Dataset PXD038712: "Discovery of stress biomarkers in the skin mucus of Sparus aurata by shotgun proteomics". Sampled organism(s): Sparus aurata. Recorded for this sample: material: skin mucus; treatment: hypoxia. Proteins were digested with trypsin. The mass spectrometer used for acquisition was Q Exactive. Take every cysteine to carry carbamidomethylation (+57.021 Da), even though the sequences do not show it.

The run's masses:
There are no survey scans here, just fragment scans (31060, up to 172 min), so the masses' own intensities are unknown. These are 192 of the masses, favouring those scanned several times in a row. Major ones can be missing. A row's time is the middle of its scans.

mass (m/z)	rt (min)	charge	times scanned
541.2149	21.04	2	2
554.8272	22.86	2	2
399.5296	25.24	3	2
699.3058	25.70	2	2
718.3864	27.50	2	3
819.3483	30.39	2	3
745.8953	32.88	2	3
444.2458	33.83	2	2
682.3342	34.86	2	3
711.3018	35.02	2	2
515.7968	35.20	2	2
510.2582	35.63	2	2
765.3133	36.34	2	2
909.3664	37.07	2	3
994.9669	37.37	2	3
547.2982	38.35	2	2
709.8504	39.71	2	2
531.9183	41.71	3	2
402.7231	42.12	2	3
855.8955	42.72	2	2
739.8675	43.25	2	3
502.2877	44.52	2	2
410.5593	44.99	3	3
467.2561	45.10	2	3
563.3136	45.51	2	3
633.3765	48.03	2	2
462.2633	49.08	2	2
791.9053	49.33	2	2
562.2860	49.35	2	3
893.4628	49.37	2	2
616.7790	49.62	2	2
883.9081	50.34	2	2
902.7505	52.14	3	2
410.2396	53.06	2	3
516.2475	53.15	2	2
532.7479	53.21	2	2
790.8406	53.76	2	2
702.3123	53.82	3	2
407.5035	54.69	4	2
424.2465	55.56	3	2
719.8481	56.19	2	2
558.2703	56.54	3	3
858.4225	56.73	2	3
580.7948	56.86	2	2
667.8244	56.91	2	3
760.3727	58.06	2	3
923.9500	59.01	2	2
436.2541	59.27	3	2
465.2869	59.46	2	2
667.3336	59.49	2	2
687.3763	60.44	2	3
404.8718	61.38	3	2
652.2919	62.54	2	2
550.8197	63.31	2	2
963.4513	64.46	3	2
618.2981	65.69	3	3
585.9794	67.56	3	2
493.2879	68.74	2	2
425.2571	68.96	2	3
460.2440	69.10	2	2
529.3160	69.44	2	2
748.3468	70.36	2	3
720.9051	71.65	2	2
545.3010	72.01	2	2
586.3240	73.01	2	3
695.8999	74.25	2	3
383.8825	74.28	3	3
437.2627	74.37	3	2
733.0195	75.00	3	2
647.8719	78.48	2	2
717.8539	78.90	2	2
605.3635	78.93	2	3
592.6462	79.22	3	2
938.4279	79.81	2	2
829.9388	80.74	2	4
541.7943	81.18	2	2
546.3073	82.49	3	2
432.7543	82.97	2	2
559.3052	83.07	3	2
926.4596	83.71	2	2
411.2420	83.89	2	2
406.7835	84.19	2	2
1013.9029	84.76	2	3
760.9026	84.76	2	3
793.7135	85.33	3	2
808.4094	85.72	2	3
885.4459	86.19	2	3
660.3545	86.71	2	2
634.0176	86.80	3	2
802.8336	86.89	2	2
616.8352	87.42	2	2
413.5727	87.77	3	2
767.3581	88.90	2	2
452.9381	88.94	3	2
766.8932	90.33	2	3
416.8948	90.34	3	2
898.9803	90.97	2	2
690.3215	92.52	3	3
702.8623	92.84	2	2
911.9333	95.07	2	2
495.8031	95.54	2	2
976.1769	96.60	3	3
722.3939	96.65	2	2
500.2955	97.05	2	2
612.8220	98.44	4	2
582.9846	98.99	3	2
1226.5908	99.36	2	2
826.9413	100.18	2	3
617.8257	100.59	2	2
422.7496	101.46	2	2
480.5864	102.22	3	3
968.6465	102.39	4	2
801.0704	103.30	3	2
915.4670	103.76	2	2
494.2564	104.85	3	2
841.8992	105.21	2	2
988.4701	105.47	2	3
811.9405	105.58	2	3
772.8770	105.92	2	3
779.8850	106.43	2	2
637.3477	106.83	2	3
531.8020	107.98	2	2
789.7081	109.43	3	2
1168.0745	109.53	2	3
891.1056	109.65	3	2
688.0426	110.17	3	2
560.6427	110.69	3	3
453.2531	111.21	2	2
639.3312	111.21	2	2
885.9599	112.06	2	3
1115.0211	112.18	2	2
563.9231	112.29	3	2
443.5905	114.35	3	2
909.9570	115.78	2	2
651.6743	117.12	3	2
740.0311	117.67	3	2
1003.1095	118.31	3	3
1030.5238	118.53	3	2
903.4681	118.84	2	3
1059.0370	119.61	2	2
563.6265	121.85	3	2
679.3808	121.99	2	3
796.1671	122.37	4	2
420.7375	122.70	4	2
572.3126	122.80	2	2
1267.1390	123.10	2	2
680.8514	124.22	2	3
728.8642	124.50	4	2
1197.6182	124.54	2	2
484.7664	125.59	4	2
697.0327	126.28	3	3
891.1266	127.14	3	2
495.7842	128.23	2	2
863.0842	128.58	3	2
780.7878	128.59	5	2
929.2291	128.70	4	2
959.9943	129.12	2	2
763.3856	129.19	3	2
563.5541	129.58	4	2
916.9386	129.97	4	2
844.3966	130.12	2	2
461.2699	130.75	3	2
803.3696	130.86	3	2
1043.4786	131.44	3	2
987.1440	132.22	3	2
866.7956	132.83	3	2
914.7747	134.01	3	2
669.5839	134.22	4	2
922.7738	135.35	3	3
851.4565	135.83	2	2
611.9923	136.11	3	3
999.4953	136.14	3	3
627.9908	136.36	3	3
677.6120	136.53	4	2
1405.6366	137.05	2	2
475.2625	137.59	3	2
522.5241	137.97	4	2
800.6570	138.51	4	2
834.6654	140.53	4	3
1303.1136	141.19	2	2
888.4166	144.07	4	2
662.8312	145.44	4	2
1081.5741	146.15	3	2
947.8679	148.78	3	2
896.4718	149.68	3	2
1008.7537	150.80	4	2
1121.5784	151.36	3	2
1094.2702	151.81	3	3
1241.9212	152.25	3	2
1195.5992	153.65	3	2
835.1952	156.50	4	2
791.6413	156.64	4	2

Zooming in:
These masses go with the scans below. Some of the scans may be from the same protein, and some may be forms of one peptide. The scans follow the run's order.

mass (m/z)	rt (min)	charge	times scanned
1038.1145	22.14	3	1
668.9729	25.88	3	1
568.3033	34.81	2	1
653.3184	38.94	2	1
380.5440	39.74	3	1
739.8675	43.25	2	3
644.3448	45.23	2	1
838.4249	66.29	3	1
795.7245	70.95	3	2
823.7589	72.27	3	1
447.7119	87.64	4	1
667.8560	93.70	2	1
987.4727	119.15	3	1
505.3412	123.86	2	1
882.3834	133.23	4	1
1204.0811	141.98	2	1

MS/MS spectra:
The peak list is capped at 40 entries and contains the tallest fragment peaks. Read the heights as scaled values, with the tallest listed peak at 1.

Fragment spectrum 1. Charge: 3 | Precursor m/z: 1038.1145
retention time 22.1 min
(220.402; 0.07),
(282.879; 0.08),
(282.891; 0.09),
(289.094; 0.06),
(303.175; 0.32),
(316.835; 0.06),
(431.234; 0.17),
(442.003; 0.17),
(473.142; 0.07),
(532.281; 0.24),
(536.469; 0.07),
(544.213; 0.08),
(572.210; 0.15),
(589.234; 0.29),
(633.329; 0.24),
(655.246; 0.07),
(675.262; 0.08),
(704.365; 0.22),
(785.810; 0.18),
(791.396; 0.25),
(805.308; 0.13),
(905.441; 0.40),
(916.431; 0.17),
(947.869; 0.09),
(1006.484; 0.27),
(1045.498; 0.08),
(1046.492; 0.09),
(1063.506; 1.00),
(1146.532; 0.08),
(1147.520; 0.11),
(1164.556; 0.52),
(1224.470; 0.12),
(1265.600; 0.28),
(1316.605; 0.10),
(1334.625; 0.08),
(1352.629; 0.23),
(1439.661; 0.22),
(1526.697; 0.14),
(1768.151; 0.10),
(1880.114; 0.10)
Marked peaks: 303.18 = y_3 +GAR | 431.23 = y_4 +Q | 532.28 = y_5 +T | 633.33 = y_6 +T | 704.37 = y_7 +A | 791.40 = y_8 +S | 905.44 = y_9 +N | 1006.48 = y_10 +T | 1063.51 = y_11 +G | 1164.56 = y_12 +T | 1265.60 = y_13 +T | 1352.63 = y_14 +S | 1439.66 = y_15 +S | 1526.70 = y_16 +S | 289.09 = b_3 +AGC | 589.23 = b_6 +SNV | 805.31 = b_8 +TD | 1224.47 = b_13 | 1045.50 = y_11-H2O | 1146.53 = y_12-H2O | 1147.52 = y_12-NH3 | 1334.63 = y_14-H2O | 473.14 = b_5-NH3 | 572.21 = b_6-NH3
What it could be:
  AGCSNVTDSSSSASTSSSSSTTGTNSATTQGAR: 99%
Protein: E3 ubiquitin-protein ligase (TRIP12, A0A671XKT8)

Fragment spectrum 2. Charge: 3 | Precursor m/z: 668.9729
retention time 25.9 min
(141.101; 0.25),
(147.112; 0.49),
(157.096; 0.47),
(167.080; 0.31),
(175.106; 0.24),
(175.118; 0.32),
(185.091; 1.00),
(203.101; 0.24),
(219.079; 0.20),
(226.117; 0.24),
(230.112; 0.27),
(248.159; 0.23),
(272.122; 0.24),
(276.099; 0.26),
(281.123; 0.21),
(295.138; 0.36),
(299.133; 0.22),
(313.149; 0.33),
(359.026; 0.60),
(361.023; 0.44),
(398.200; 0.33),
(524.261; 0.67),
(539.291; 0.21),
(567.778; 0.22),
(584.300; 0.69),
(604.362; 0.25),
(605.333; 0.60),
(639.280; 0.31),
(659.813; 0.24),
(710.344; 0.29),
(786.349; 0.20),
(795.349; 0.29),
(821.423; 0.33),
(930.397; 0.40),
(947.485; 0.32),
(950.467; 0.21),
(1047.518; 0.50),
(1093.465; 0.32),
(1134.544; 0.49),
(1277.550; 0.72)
Marked peaks: 147.11 = y_1 +K | 539.29 = y_5 | 786.35 = y_7 +CS | 930.40 = y_9 +GS | 1093.47 = y_10 +Y | 1277.55 = y_12 +PS | 639.28 = y_12 2+ | 795.35 = y_15 2+ +PSQ | 230.11 = b_2 +QT | 299.13 = b_3-H2O | 398.20 = b_4-H2O | 710.34 = b_7-H2O | 295.14 = PSQ-H2O internal | 313.15 = PSQ internal
What it could be:
  QTSVPSQPSYGSCSPTHGK: 90%
Protein: Tumor protein 63 (p63) (TP63, A0A671UWB9)
Apparently also in the isolation window: TTSPEETTIETK, charge 2, m/z 668.83; its peaks: 203.10 = b_2 | 248.16 = y_2 | 821.42 = y_7 | 950.47 = y_8 | 1047.52 = y_9 | 1134.54 = y_10

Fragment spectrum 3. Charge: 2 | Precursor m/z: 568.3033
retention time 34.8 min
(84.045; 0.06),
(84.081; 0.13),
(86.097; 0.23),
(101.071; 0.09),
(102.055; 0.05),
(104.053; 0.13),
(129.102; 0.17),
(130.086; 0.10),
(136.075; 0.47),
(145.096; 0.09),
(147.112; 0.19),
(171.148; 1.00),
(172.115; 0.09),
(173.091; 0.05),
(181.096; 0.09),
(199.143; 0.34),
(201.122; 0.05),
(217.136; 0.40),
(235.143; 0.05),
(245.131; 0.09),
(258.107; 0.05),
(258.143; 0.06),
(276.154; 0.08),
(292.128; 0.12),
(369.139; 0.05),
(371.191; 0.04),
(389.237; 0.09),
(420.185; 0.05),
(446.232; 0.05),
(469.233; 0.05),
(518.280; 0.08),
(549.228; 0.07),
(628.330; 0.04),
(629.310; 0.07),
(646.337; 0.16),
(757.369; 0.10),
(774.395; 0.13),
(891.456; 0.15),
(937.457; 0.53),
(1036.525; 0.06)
Marked peaks: 147.11 = y_1 +K | 276.15 = y_2 +E | 389.24 = y_3 +L | 518.28 = y_4 +E | 646.34 = y_5 +Q | 774.40 = y_6 +Q | 937.46 = y_7 +Y | 469.23 = y_7 2+ | 1036.53 = y_8 +V | 199.14 = b_2 +VV | 129.10 = y_1-H2O | 130.09 = y_1-NH3 | 258.14 = y_2-H2O | 628.33 = y_5-H2O | 629.31 = y_5-NH3 | 757.37 = y_6-NH3 | 171.15 = a_2 | 258.11 = QE internal | 292.13 = YQ internal | 371.19 = QEL internal | 420.19 = YQQ internal | 549.23 = YQQE internal | 84.05 = imm(E-H2O) | 84.08 = imm(K-NH3) | 86.10 = imm(L/I) | 101.07 = imm(Q) | 102.06 = imm(E) | 136.08 = imm(Y)
What it could be:
  VVYQQELEK: 99%
Protein: Mitochondrial peptide methionine sulfoxide reductase (msrab, A0A671VAG4)

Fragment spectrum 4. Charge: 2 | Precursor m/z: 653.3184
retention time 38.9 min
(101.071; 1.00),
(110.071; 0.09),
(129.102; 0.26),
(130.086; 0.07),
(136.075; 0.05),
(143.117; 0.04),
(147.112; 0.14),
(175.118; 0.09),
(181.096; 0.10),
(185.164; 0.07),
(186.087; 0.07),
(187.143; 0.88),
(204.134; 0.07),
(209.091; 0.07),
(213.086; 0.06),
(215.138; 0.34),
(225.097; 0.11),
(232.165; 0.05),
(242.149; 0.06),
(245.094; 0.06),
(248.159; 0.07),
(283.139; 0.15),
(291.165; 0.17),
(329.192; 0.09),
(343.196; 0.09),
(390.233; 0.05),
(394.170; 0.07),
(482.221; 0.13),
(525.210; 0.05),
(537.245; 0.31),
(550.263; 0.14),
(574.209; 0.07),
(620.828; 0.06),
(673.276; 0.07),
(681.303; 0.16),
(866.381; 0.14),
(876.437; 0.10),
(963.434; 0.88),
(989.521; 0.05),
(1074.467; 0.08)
Marked peaks: 147.11 = y_1 +K | 204.13 = y_2 +G | 291.17 = y_3 +S | 390.23 = y_4 +V | 550.26 = y_5 +C | 681.30 = y_6 +M | 866.38 = y_8 +GQ | 963.43 = y_9 +P | 482.22 = y_9 2+ | 215.14 = b_2 +TL | 343.20 = b_3 +Q | 129.10 = y_1-H2O | 130.09 = y_1-NH3 | 1074.47 = y_10-NH3 | 537.25 = y_10-H2O 2+ | 187.14 = a_2 | 186.09 = GQ internal | 242.15 = LQ internal | 283.14 = QPG internal | 574.21 = PGQMC internal | 673.28 = PGQMCV internal | 101.07 = imm(Q)
What it could be:
  TLQPGQMCVSGK: 99%
Protein: Bifunctional glutamate/proline--tRNA ligase (EPRS1, A0A671YUF6)

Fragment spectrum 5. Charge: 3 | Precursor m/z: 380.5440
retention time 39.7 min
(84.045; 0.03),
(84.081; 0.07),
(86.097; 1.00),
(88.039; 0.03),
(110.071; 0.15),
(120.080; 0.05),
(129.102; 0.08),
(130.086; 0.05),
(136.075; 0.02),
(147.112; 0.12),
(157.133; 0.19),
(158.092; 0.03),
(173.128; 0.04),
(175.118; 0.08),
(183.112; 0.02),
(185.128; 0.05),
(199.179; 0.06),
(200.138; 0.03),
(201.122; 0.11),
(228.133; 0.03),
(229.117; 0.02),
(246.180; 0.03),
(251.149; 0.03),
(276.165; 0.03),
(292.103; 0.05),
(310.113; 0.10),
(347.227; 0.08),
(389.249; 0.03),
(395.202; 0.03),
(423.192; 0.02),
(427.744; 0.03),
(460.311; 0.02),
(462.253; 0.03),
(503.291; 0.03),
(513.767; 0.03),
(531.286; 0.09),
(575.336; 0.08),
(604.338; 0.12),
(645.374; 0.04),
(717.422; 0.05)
Marked peaks: 175.12 = y_1 +R | 276.17 = y_2 +T | 389.25 = y_3 +L | 503.29 = y_4 +N | 604.34 = y_5 +T | 717.42 = y_6 +I | 427.74 = y_7 2+ +H | 513.77 = y_9 2+ +GD | 423.19 = b_4 | 158.09 = y_1-NH3 | 395.20 = a_4 | 200.14 = NL-CO internal | 228.13 = NL internal | 251.15 = HI internal | 310.11 = GDH internal | 86.10 = imm(L/I) | 88.04 = imm(D) | 110.07 = imm(H)
What it could be:
  LGDHITNLTR: 99%
Protein: Ferritin (LOC115576013, A0A671X9N9)

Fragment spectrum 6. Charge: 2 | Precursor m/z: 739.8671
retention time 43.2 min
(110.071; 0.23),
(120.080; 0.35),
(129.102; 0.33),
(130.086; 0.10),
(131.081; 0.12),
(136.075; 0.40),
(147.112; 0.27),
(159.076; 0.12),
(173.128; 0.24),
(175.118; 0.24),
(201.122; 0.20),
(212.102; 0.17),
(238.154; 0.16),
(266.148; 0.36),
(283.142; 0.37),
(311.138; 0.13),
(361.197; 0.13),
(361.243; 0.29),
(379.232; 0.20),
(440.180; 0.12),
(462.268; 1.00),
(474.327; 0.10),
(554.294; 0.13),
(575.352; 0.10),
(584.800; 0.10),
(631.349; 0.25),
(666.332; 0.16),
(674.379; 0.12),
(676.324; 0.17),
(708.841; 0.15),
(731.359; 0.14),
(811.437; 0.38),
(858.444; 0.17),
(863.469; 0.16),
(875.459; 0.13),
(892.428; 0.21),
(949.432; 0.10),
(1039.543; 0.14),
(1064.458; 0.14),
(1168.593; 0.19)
Marked peaks: 147.11 = y_1 +K | 674.38 = y_5 | 811.44 = y_6 +H | 1039.54 = y_8 +EV | 1168.59 = y_9 +E | 584.80 = y_9 2+ | 666.33 = y_10 2+ +Y | 311.14 = b_2 +FY | 440.18 = b_3 +E | 129.10 = y_1-H2O | 130.09 = y_1-NH3 | 283.14 = a_2 | 731.36 = parent-NH3 2+ | 110.07 = imm(H) | 120.08 = imm(F) | 136.08 = imm(Y)
What it could be:
  FYEEVHELERK: 99%
Protein: Nucleosome assembly protein 1-like 4a (nap1l4a, A0A671XFZ9)

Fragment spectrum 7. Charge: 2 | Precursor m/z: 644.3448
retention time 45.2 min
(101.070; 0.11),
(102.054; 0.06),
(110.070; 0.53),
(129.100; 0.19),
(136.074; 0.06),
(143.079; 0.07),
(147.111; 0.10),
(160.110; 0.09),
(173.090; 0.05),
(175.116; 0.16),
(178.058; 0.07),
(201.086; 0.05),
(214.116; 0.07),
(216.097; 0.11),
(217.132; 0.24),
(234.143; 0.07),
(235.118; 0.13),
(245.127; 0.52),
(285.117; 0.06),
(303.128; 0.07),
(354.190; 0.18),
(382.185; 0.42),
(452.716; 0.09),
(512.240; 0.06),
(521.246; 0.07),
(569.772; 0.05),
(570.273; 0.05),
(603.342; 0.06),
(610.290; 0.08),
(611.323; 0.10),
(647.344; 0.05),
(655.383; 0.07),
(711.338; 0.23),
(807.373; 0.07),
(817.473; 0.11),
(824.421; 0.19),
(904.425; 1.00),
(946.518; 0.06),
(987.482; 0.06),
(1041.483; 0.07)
Marked peaks: 147.11 = y_1 +K | 234.14 = y_2 +S | 603.34 = y_5 +QQL | 817.47 = y_7 +TL | 946.52 = y_8 +E | 214.12 = b_2 +VN | 129.10 = y_1-H2O | 101.07 = imm(Q) | 102.05 = imm(E)
What it could be:
  VNQETLQQLSK: 90%
Protein: Cyclin dependent kinase 13 (cdk13, A0A671WGR5)

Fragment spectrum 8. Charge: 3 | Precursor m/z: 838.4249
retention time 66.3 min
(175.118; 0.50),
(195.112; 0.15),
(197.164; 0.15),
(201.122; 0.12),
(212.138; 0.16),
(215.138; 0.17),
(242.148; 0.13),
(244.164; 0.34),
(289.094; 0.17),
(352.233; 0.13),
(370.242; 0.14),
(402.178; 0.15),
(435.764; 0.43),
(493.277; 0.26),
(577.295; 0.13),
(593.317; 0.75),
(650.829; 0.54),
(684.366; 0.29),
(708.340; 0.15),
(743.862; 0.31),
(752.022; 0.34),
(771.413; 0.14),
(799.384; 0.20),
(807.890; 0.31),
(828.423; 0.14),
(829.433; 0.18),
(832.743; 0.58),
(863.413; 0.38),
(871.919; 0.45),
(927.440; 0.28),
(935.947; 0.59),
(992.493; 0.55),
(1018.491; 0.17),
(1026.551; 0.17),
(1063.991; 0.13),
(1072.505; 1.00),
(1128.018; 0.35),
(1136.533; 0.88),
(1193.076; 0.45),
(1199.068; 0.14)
Marked peaks: 175.12 = y_1 +R | 435.76 = y_7 2+ | 493.28 = y_8 2+ +D | 593.32 = y_10 2+ +AE | 650.83 = y_11 2+ +D | 708.34 = y_12 2+ +D | 743.86 = y_13 2+ +A | 807.89 = y_14 2+ +Q | 871.92 = y_15 2+ +Q | 992.49 = y_17 2+ +LQ | 1072.51 = y_18 2+ +C | 1136.53 = y_19 2+ +Q | 1193.08 = y_20 2+ +I | 370.24 = b_3 +KIQ | 771.41 = b_6 +CLQ | 799.38 = y_14-NH3 2+ | 863.41 = y_15-NH3 2+ | 927.44 = y_16-NH3 2+ | 1063.99 = y_18-NH3 2+ | 1128.02 = y_19-NH3 2+ | 352.23 = b_3-H2O | 832.74 = parent-NH3 3+ | 242.15 = IQ internal | 289.09 = QC internal | 402.18 = IQC internal
What it could be:
  KIQCLQQQADDAEDRAQVLQR: 99%
Protein: Tropomyosin 4a (TPM4, A0A671VHR7)

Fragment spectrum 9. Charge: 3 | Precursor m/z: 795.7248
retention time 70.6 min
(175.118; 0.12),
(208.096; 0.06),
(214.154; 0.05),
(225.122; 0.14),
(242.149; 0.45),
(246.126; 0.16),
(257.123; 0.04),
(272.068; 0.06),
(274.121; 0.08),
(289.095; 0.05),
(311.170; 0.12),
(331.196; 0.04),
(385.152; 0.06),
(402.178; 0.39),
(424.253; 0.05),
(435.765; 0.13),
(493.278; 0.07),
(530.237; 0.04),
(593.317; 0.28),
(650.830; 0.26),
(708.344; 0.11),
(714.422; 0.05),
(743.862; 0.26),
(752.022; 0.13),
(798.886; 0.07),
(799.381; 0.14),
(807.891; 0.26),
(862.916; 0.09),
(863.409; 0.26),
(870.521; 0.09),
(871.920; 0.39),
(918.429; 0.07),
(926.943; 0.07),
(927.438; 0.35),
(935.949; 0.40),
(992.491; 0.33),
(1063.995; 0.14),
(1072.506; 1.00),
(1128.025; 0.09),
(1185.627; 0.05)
Relative to scan 8, this peptide measures about 128.10 Da lighter. Shared peaks include scan 8's y_10 2+, y_11 2+, y_12 2+, y_13 2+, y_14 2+, y_15 2+, y_17 2+ and y_18 2+. Moved by the same mass: that scan's b_3 to 242.15 (b_2 here).
Marked peaks: 175.12 = y_1 +R | 714.42 = y_6 | 870.52 = y_7 +R | 435.77 = y_7 2+ | 493.28 = y_8 2+ +D | 1185.63 = y_10 +AE | 593.32 = y_10 2+ | 650.83 = y_11 2+ +D | 708.34 = y_12 2+ +D | 743.86 = y_13 2+ +A | 807.89 = y_14 2+ +Q | 871.92 = y_15 2+ +Q | 935.95 = y_16 2+ +Q | 992.49 = y_17 2+ +L | 1072.51 = y_18 2+ +C | 242.15 = b_2 +IQ | 402.18 = b_3 +C | 798.89 = y_14-H2O 2+ | 799.38 = y_14-NH3 2+ | 862.92 = y_15-H2O 2+ | 863.41 = y_15-NH3 2+ | 926.94 = y_16-H2O 2+ | 927.44 = y_16-NH3 2+ | 1064.00 = y_18-NH3 2+ | 1128.03 = y_19-NH3 2+ | 225.12 = b_2-NH3 | 385.15 = b_3-NH3 | 214.15 = a_2 | 246.13 = CL-CO internal | 257.12 = QQ internal | 274.12 = CL internal | 289.10 = QC internal | 530.24 = QCLQ internal
What it could be:
  IQCLQQQADDAEDRAQVLQR: 99%
Protein: Tropomyosin 4a (TPM4, A0A671VHR7)

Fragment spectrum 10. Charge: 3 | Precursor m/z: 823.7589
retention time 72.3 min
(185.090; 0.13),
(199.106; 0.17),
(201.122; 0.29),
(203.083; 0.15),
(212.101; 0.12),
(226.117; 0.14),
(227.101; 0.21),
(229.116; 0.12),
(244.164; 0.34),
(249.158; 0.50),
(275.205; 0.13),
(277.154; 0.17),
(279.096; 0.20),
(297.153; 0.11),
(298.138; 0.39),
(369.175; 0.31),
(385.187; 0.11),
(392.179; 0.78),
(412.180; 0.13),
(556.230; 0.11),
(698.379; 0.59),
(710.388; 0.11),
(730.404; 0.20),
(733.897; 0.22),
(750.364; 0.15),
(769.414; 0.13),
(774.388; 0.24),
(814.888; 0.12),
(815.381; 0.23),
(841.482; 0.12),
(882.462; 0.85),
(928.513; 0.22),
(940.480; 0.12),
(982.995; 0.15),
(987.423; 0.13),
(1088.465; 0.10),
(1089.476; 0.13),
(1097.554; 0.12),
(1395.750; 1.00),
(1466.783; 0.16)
Marked peaks: 275.21 = y_2 +KK | 841.48 = y_8 | 928.51 = y_9 +S | 1395.75 = y_13 | 698.38 = y_13 2+ | 1466.78 = y_14 +A | 733.90 = y_14 2+ | 769.41 = y_15 2+ +A | 882.46 = y_17 2+ +PE | 983.00 = y_19 2+ +SN | 277.15 = b_2 +IY | 392.18 = b_3 +D | 249.16 = a_2 | 199.11 = PE-CO internal | 201.12 = LS internal | 212.10 = NP internal | 226.12 = PQ internal | 227.10 = PE internal | 229.12 = DL internal | 279.10 = YD internal | 297.15 = APQ internal | 298.14 = PEA internal | 369.18 = PEAA internal | 412.18 = NPEA internal
What it could be:
  IYDLSNPEAAPQEISGHTSAIKK: 90%
Protein: Serine-threonine kinase receptor-associated protein (STRAP, A0A671V5K3)

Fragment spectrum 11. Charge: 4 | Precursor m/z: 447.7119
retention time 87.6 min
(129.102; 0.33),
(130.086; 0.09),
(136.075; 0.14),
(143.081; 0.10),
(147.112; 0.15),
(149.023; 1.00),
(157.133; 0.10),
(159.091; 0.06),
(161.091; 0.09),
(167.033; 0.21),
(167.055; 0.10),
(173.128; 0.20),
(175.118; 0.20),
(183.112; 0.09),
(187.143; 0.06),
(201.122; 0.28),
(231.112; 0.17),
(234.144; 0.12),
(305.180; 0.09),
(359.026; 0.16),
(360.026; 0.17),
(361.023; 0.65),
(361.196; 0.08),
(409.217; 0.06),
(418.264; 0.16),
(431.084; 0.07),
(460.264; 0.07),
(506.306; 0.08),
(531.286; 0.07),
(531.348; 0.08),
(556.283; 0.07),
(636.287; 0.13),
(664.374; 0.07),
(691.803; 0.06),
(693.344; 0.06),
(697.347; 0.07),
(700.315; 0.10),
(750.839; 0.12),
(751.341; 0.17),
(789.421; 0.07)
Marked peaks: 175.12 = y_1 +R | 409.22 = y_3 +FS | 556.28 = y_4 +F | 693.34 = y_5 +H | 636.29 = y_9 2+ | 700.32 = y_10 2+ +Q | 750.84 = y_11 2+ +T | 691.80 = y_10-NH3 2+ | 161.09 = a_2 | 751.34 = y_11 2+ isotope
What it could be:
  STVTQCFRDHFFSR: 90%
Protein: Asparagine--tRNA ligase, cytoplasmic (NARS1, A0A671V3Q9)

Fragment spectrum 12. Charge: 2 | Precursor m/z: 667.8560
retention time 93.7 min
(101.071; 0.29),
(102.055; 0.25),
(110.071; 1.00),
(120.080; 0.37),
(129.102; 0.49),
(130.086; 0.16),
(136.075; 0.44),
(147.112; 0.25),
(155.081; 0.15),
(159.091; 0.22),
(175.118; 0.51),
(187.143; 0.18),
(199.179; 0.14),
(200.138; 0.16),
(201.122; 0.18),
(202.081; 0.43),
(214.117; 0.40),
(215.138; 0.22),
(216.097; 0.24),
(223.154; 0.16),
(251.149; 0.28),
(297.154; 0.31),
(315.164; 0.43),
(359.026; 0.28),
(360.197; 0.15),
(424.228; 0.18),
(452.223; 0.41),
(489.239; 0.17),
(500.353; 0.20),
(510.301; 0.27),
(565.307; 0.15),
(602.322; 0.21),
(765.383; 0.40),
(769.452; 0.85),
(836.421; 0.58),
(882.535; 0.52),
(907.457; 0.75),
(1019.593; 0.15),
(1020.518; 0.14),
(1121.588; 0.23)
Marked peaks: 175.12 = y_1 +R | 360.20 = y_3 +AN | 489.24 = y_4 +E | 602.32 = y_5 +I | 765.38 = y_6 +Y | 836.42 = y_7 +A | 907.46 = y_8 +A | 1121.59 = y_10 +TL | 214.12 = b_2 +VN | 315.16 = b_3 +T | 297.15 = b_3-H2O | 102.06 = imm(E) | 136.08 = imm(Y)
What it could be:
  VNTLAAYIEANR: 99%
Protein: Translation initiation factor eIF2B subunit gamma (EIF2B3, A0A671X985)
Apparently also in the isolation window: SNIHLGPDVLLR, charge 2, m/z 667.38; its peaks: 202.08 = b_2 | 452.22 = b_4 | 500.35 = y_4 | 565.31 = b_5 | 769.45 = y_7 | 882.54 = y_8 | 1019.59 = y_9

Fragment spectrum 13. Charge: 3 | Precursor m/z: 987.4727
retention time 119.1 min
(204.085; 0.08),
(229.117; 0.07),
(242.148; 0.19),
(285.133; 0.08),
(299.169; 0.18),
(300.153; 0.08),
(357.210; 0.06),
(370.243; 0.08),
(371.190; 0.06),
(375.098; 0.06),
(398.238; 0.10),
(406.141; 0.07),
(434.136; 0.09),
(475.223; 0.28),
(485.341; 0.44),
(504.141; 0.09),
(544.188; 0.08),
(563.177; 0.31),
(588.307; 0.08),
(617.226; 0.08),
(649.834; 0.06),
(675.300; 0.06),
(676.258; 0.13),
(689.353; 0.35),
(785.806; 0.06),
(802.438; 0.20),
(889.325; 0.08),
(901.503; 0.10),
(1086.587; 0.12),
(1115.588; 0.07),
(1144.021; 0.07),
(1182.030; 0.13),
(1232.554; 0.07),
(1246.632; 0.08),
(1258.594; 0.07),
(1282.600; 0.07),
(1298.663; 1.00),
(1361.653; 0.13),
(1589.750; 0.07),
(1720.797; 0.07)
Marked peaks: 485.34 = y_4 | 1115.59 = y_10 | 1246.63 = y_11 +M | 1361.65 = y_12 +D | 1589.75 = y_14 +DI | 1720.80 = y_15 +M | 1182.03 = y_21 2+ | 1232.55 = y_22 2+ +T | 242.15 = b_2 +LQ | 299.17 = b_3 +G | 398.24 = b_4 +V | 370.24 = a_4 | 357.21 = GVVT internal | 544.19 = PSEDD internal
What it could be:
  LQGVVTPSEDDVMDIDMSEEDAVPLKK: 90%
Protein: Zinc finger CCCH domain-containing protein 14 (zc3h14, A0A671V9Q2)

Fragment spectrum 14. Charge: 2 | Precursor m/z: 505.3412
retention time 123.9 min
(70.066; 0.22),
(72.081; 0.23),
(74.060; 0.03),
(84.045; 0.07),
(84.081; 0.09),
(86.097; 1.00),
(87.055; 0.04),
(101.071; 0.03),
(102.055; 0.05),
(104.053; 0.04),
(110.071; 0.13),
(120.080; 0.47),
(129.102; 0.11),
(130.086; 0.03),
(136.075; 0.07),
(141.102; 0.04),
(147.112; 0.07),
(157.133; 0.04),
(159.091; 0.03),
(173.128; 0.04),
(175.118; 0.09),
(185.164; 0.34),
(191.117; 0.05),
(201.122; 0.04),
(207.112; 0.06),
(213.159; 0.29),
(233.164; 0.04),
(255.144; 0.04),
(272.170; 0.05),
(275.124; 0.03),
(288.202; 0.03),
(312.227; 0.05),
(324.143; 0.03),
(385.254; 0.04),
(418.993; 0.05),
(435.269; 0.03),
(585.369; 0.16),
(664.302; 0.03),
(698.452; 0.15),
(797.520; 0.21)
Marked peaks: 175.12 = y_1 +R | 272.17 = y_2 +P | 385.25 = y_3 +L | 585.37 = y_5 +SL | 698.45 = y_6 +L | 797.52 = y_7 +V | 213.16 = b_2 +IV | 312.23 = b_3 +V | 255.14 = y_2-NH3 | 185.16 = a_2 | 173.13 = LS-CO internal | 201.12 = LS internal | 70.07 = imm(P) | 72.08 = imm(V) | 86.10 = imm(L/I)
What it could be:
  IVVLSLLPR: 99%
Protein: Platelet-activating factor acetylhydrolase IB subunit alpha2 (PAFAH1B2, A0A671X4V7)

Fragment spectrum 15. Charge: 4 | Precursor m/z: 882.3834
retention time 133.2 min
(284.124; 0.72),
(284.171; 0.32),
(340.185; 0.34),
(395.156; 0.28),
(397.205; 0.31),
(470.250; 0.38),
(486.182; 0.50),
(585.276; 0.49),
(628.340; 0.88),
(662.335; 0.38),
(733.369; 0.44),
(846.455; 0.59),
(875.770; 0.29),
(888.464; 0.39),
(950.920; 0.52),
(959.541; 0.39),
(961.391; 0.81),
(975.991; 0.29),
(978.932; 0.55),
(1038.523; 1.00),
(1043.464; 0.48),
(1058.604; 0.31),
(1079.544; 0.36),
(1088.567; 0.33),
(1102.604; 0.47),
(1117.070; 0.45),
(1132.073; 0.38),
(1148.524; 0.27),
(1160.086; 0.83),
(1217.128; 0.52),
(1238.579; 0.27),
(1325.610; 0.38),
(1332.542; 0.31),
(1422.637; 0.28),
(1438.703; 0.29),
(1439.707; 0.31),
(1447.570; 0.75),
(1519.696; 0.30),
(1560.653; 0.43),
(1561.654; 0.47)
Marked peaks: 284.17 = y_2 +HK | 470.25 = y_3 +W | 585.28 = y_4 +D | 1043.46 = y_8 | 1332.54 = y_10 +CE | 1447.57 = y_11 +D | 1560.65 = y_12 +I | 978.93 = y_16 2+ | 961.39 = b_9 | 284.12 = PDA internal | 340.19 = PEI internal | 397.21 = GPEI internal | 486.18 = PDASD internal | 1561.65 = y_12 isotope
What it could be:
  MKSEPDASDPFSFEGPEIIDCEGCQIDWHK with an M+2 precursor: 90%
Protein: Nucleosome assembly protein 1-like 4a (nap1l4a, A0A671XFZ9)

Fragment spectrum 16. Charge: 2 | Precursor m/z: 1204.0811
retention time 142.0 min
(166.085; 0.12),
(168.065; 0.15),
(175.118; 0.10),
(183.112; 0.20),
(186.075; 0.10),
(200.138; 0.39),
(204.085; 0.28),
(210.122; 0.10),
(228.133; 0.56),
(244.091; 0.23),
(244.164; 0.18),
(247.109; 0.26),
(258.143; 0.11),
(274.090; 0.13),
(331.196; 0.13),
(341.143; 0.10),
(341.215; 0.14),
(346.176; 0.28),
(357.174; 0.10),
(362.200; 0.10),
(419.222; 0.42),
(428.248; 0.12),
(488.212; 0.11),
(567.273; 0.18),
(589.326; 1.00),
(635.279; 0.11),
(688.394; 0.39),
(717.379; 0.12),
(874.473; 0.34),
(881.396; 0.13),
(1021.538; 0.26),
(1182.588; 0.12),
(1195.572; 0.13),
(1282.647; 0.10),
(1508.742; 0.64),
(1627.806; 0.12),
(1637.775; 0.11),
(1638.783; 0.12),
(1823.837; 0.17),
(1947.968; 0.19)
Marked peaks: 362.20 = y_3 +SQK | 419.22 = y_4 +G | 589.33 = y_6 +GI | 688.39 = y_7 +V | 874.47 = y_8 +W | 1021.54 = y_9 +F | 1282.65 = y_11 +NF | 1508.74 = y_13 +PE | 1637.78 = y_14 +E | 1823.84 = y_16 +GE | 228.13 = b_2 +QV | 341.22 = b_3 +I | 258.14 = y_2-NH3 | 210.12 = b_2-H2O | 567.27 = b_5-NH3 | 881.40 = b_8-H2O | 200.14 = a_2 | 244.09 = NE internal | 341.14 = PEN internal | 357.17 = INE internal | 488.21 = PENF internal | 635.28 = PENFF internal | 1638.78 = y_14 isotope
What it could be:
  QVINEGEEPENFFWVGIGSQK: 99%
Protein: Protein flightless-1 homolog (FLII, A0A671WMV3)

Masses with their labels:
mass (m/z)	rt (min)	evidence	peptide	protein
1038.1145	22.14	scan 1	AGCSNVTDSSSSASTSSSSSTTGTNSATTQGAR	TRIP12
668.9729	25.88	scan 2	QTSVPSQPSYGSCSPTHGK	TP63
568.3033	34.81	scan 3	VVYQQELEK	msrab
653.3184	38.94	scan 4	TLQPGQMCVSGK	EPRS1
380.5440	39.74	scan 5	LGDHITNLTR	Ferritin (A0A671X9N9)
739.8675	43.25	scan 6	FYEEVHELERK	nap1l4a
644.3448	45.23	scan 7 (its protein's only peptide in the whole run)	VNQETLQQLSK	cdk13 (rests on one peptide)
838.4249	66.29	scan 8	KIQCLQQQADDAEDRAQVLQR	TPM4
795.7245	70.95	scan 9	IQCLQQQADDAEDRAQVLQR	TPM4
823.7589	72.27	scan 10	IYDLSNPEAAPQEISGHTSAIKK	STRAP
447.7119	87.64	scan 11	STVTQCFRDHFFSR	NARS1
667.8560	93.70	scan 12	VNTLAAYIEANR	EIF2B3
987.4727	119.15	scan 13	LQGVVTPSEDDVMDIDMSEEDAVPLKK	zc3h14
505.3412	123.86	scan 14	IVVLSLLPR	PAFAH1B2
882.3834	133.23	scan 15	MKSEPDASDPFSFEGPEIIDCEGCQIDWHK with an M+2 precursor	nap1l4a
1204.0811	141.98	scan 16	QVINEGEEPENFFWVGIGSQK	FLII

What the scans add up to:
- Scans 6 and 15: 2 peptides of Nucleosome assembly protein 1-like 4a (nap1l4a, A0A671XFZ9). These scans cover residues 57-67 and 201-230 of its 360 residues.
- Scans 8 and 9: 2 peptides of Tropomyosin 4a (TPM4, A0A671VHR7). These scans cover residues 14-34 of its 249 residues.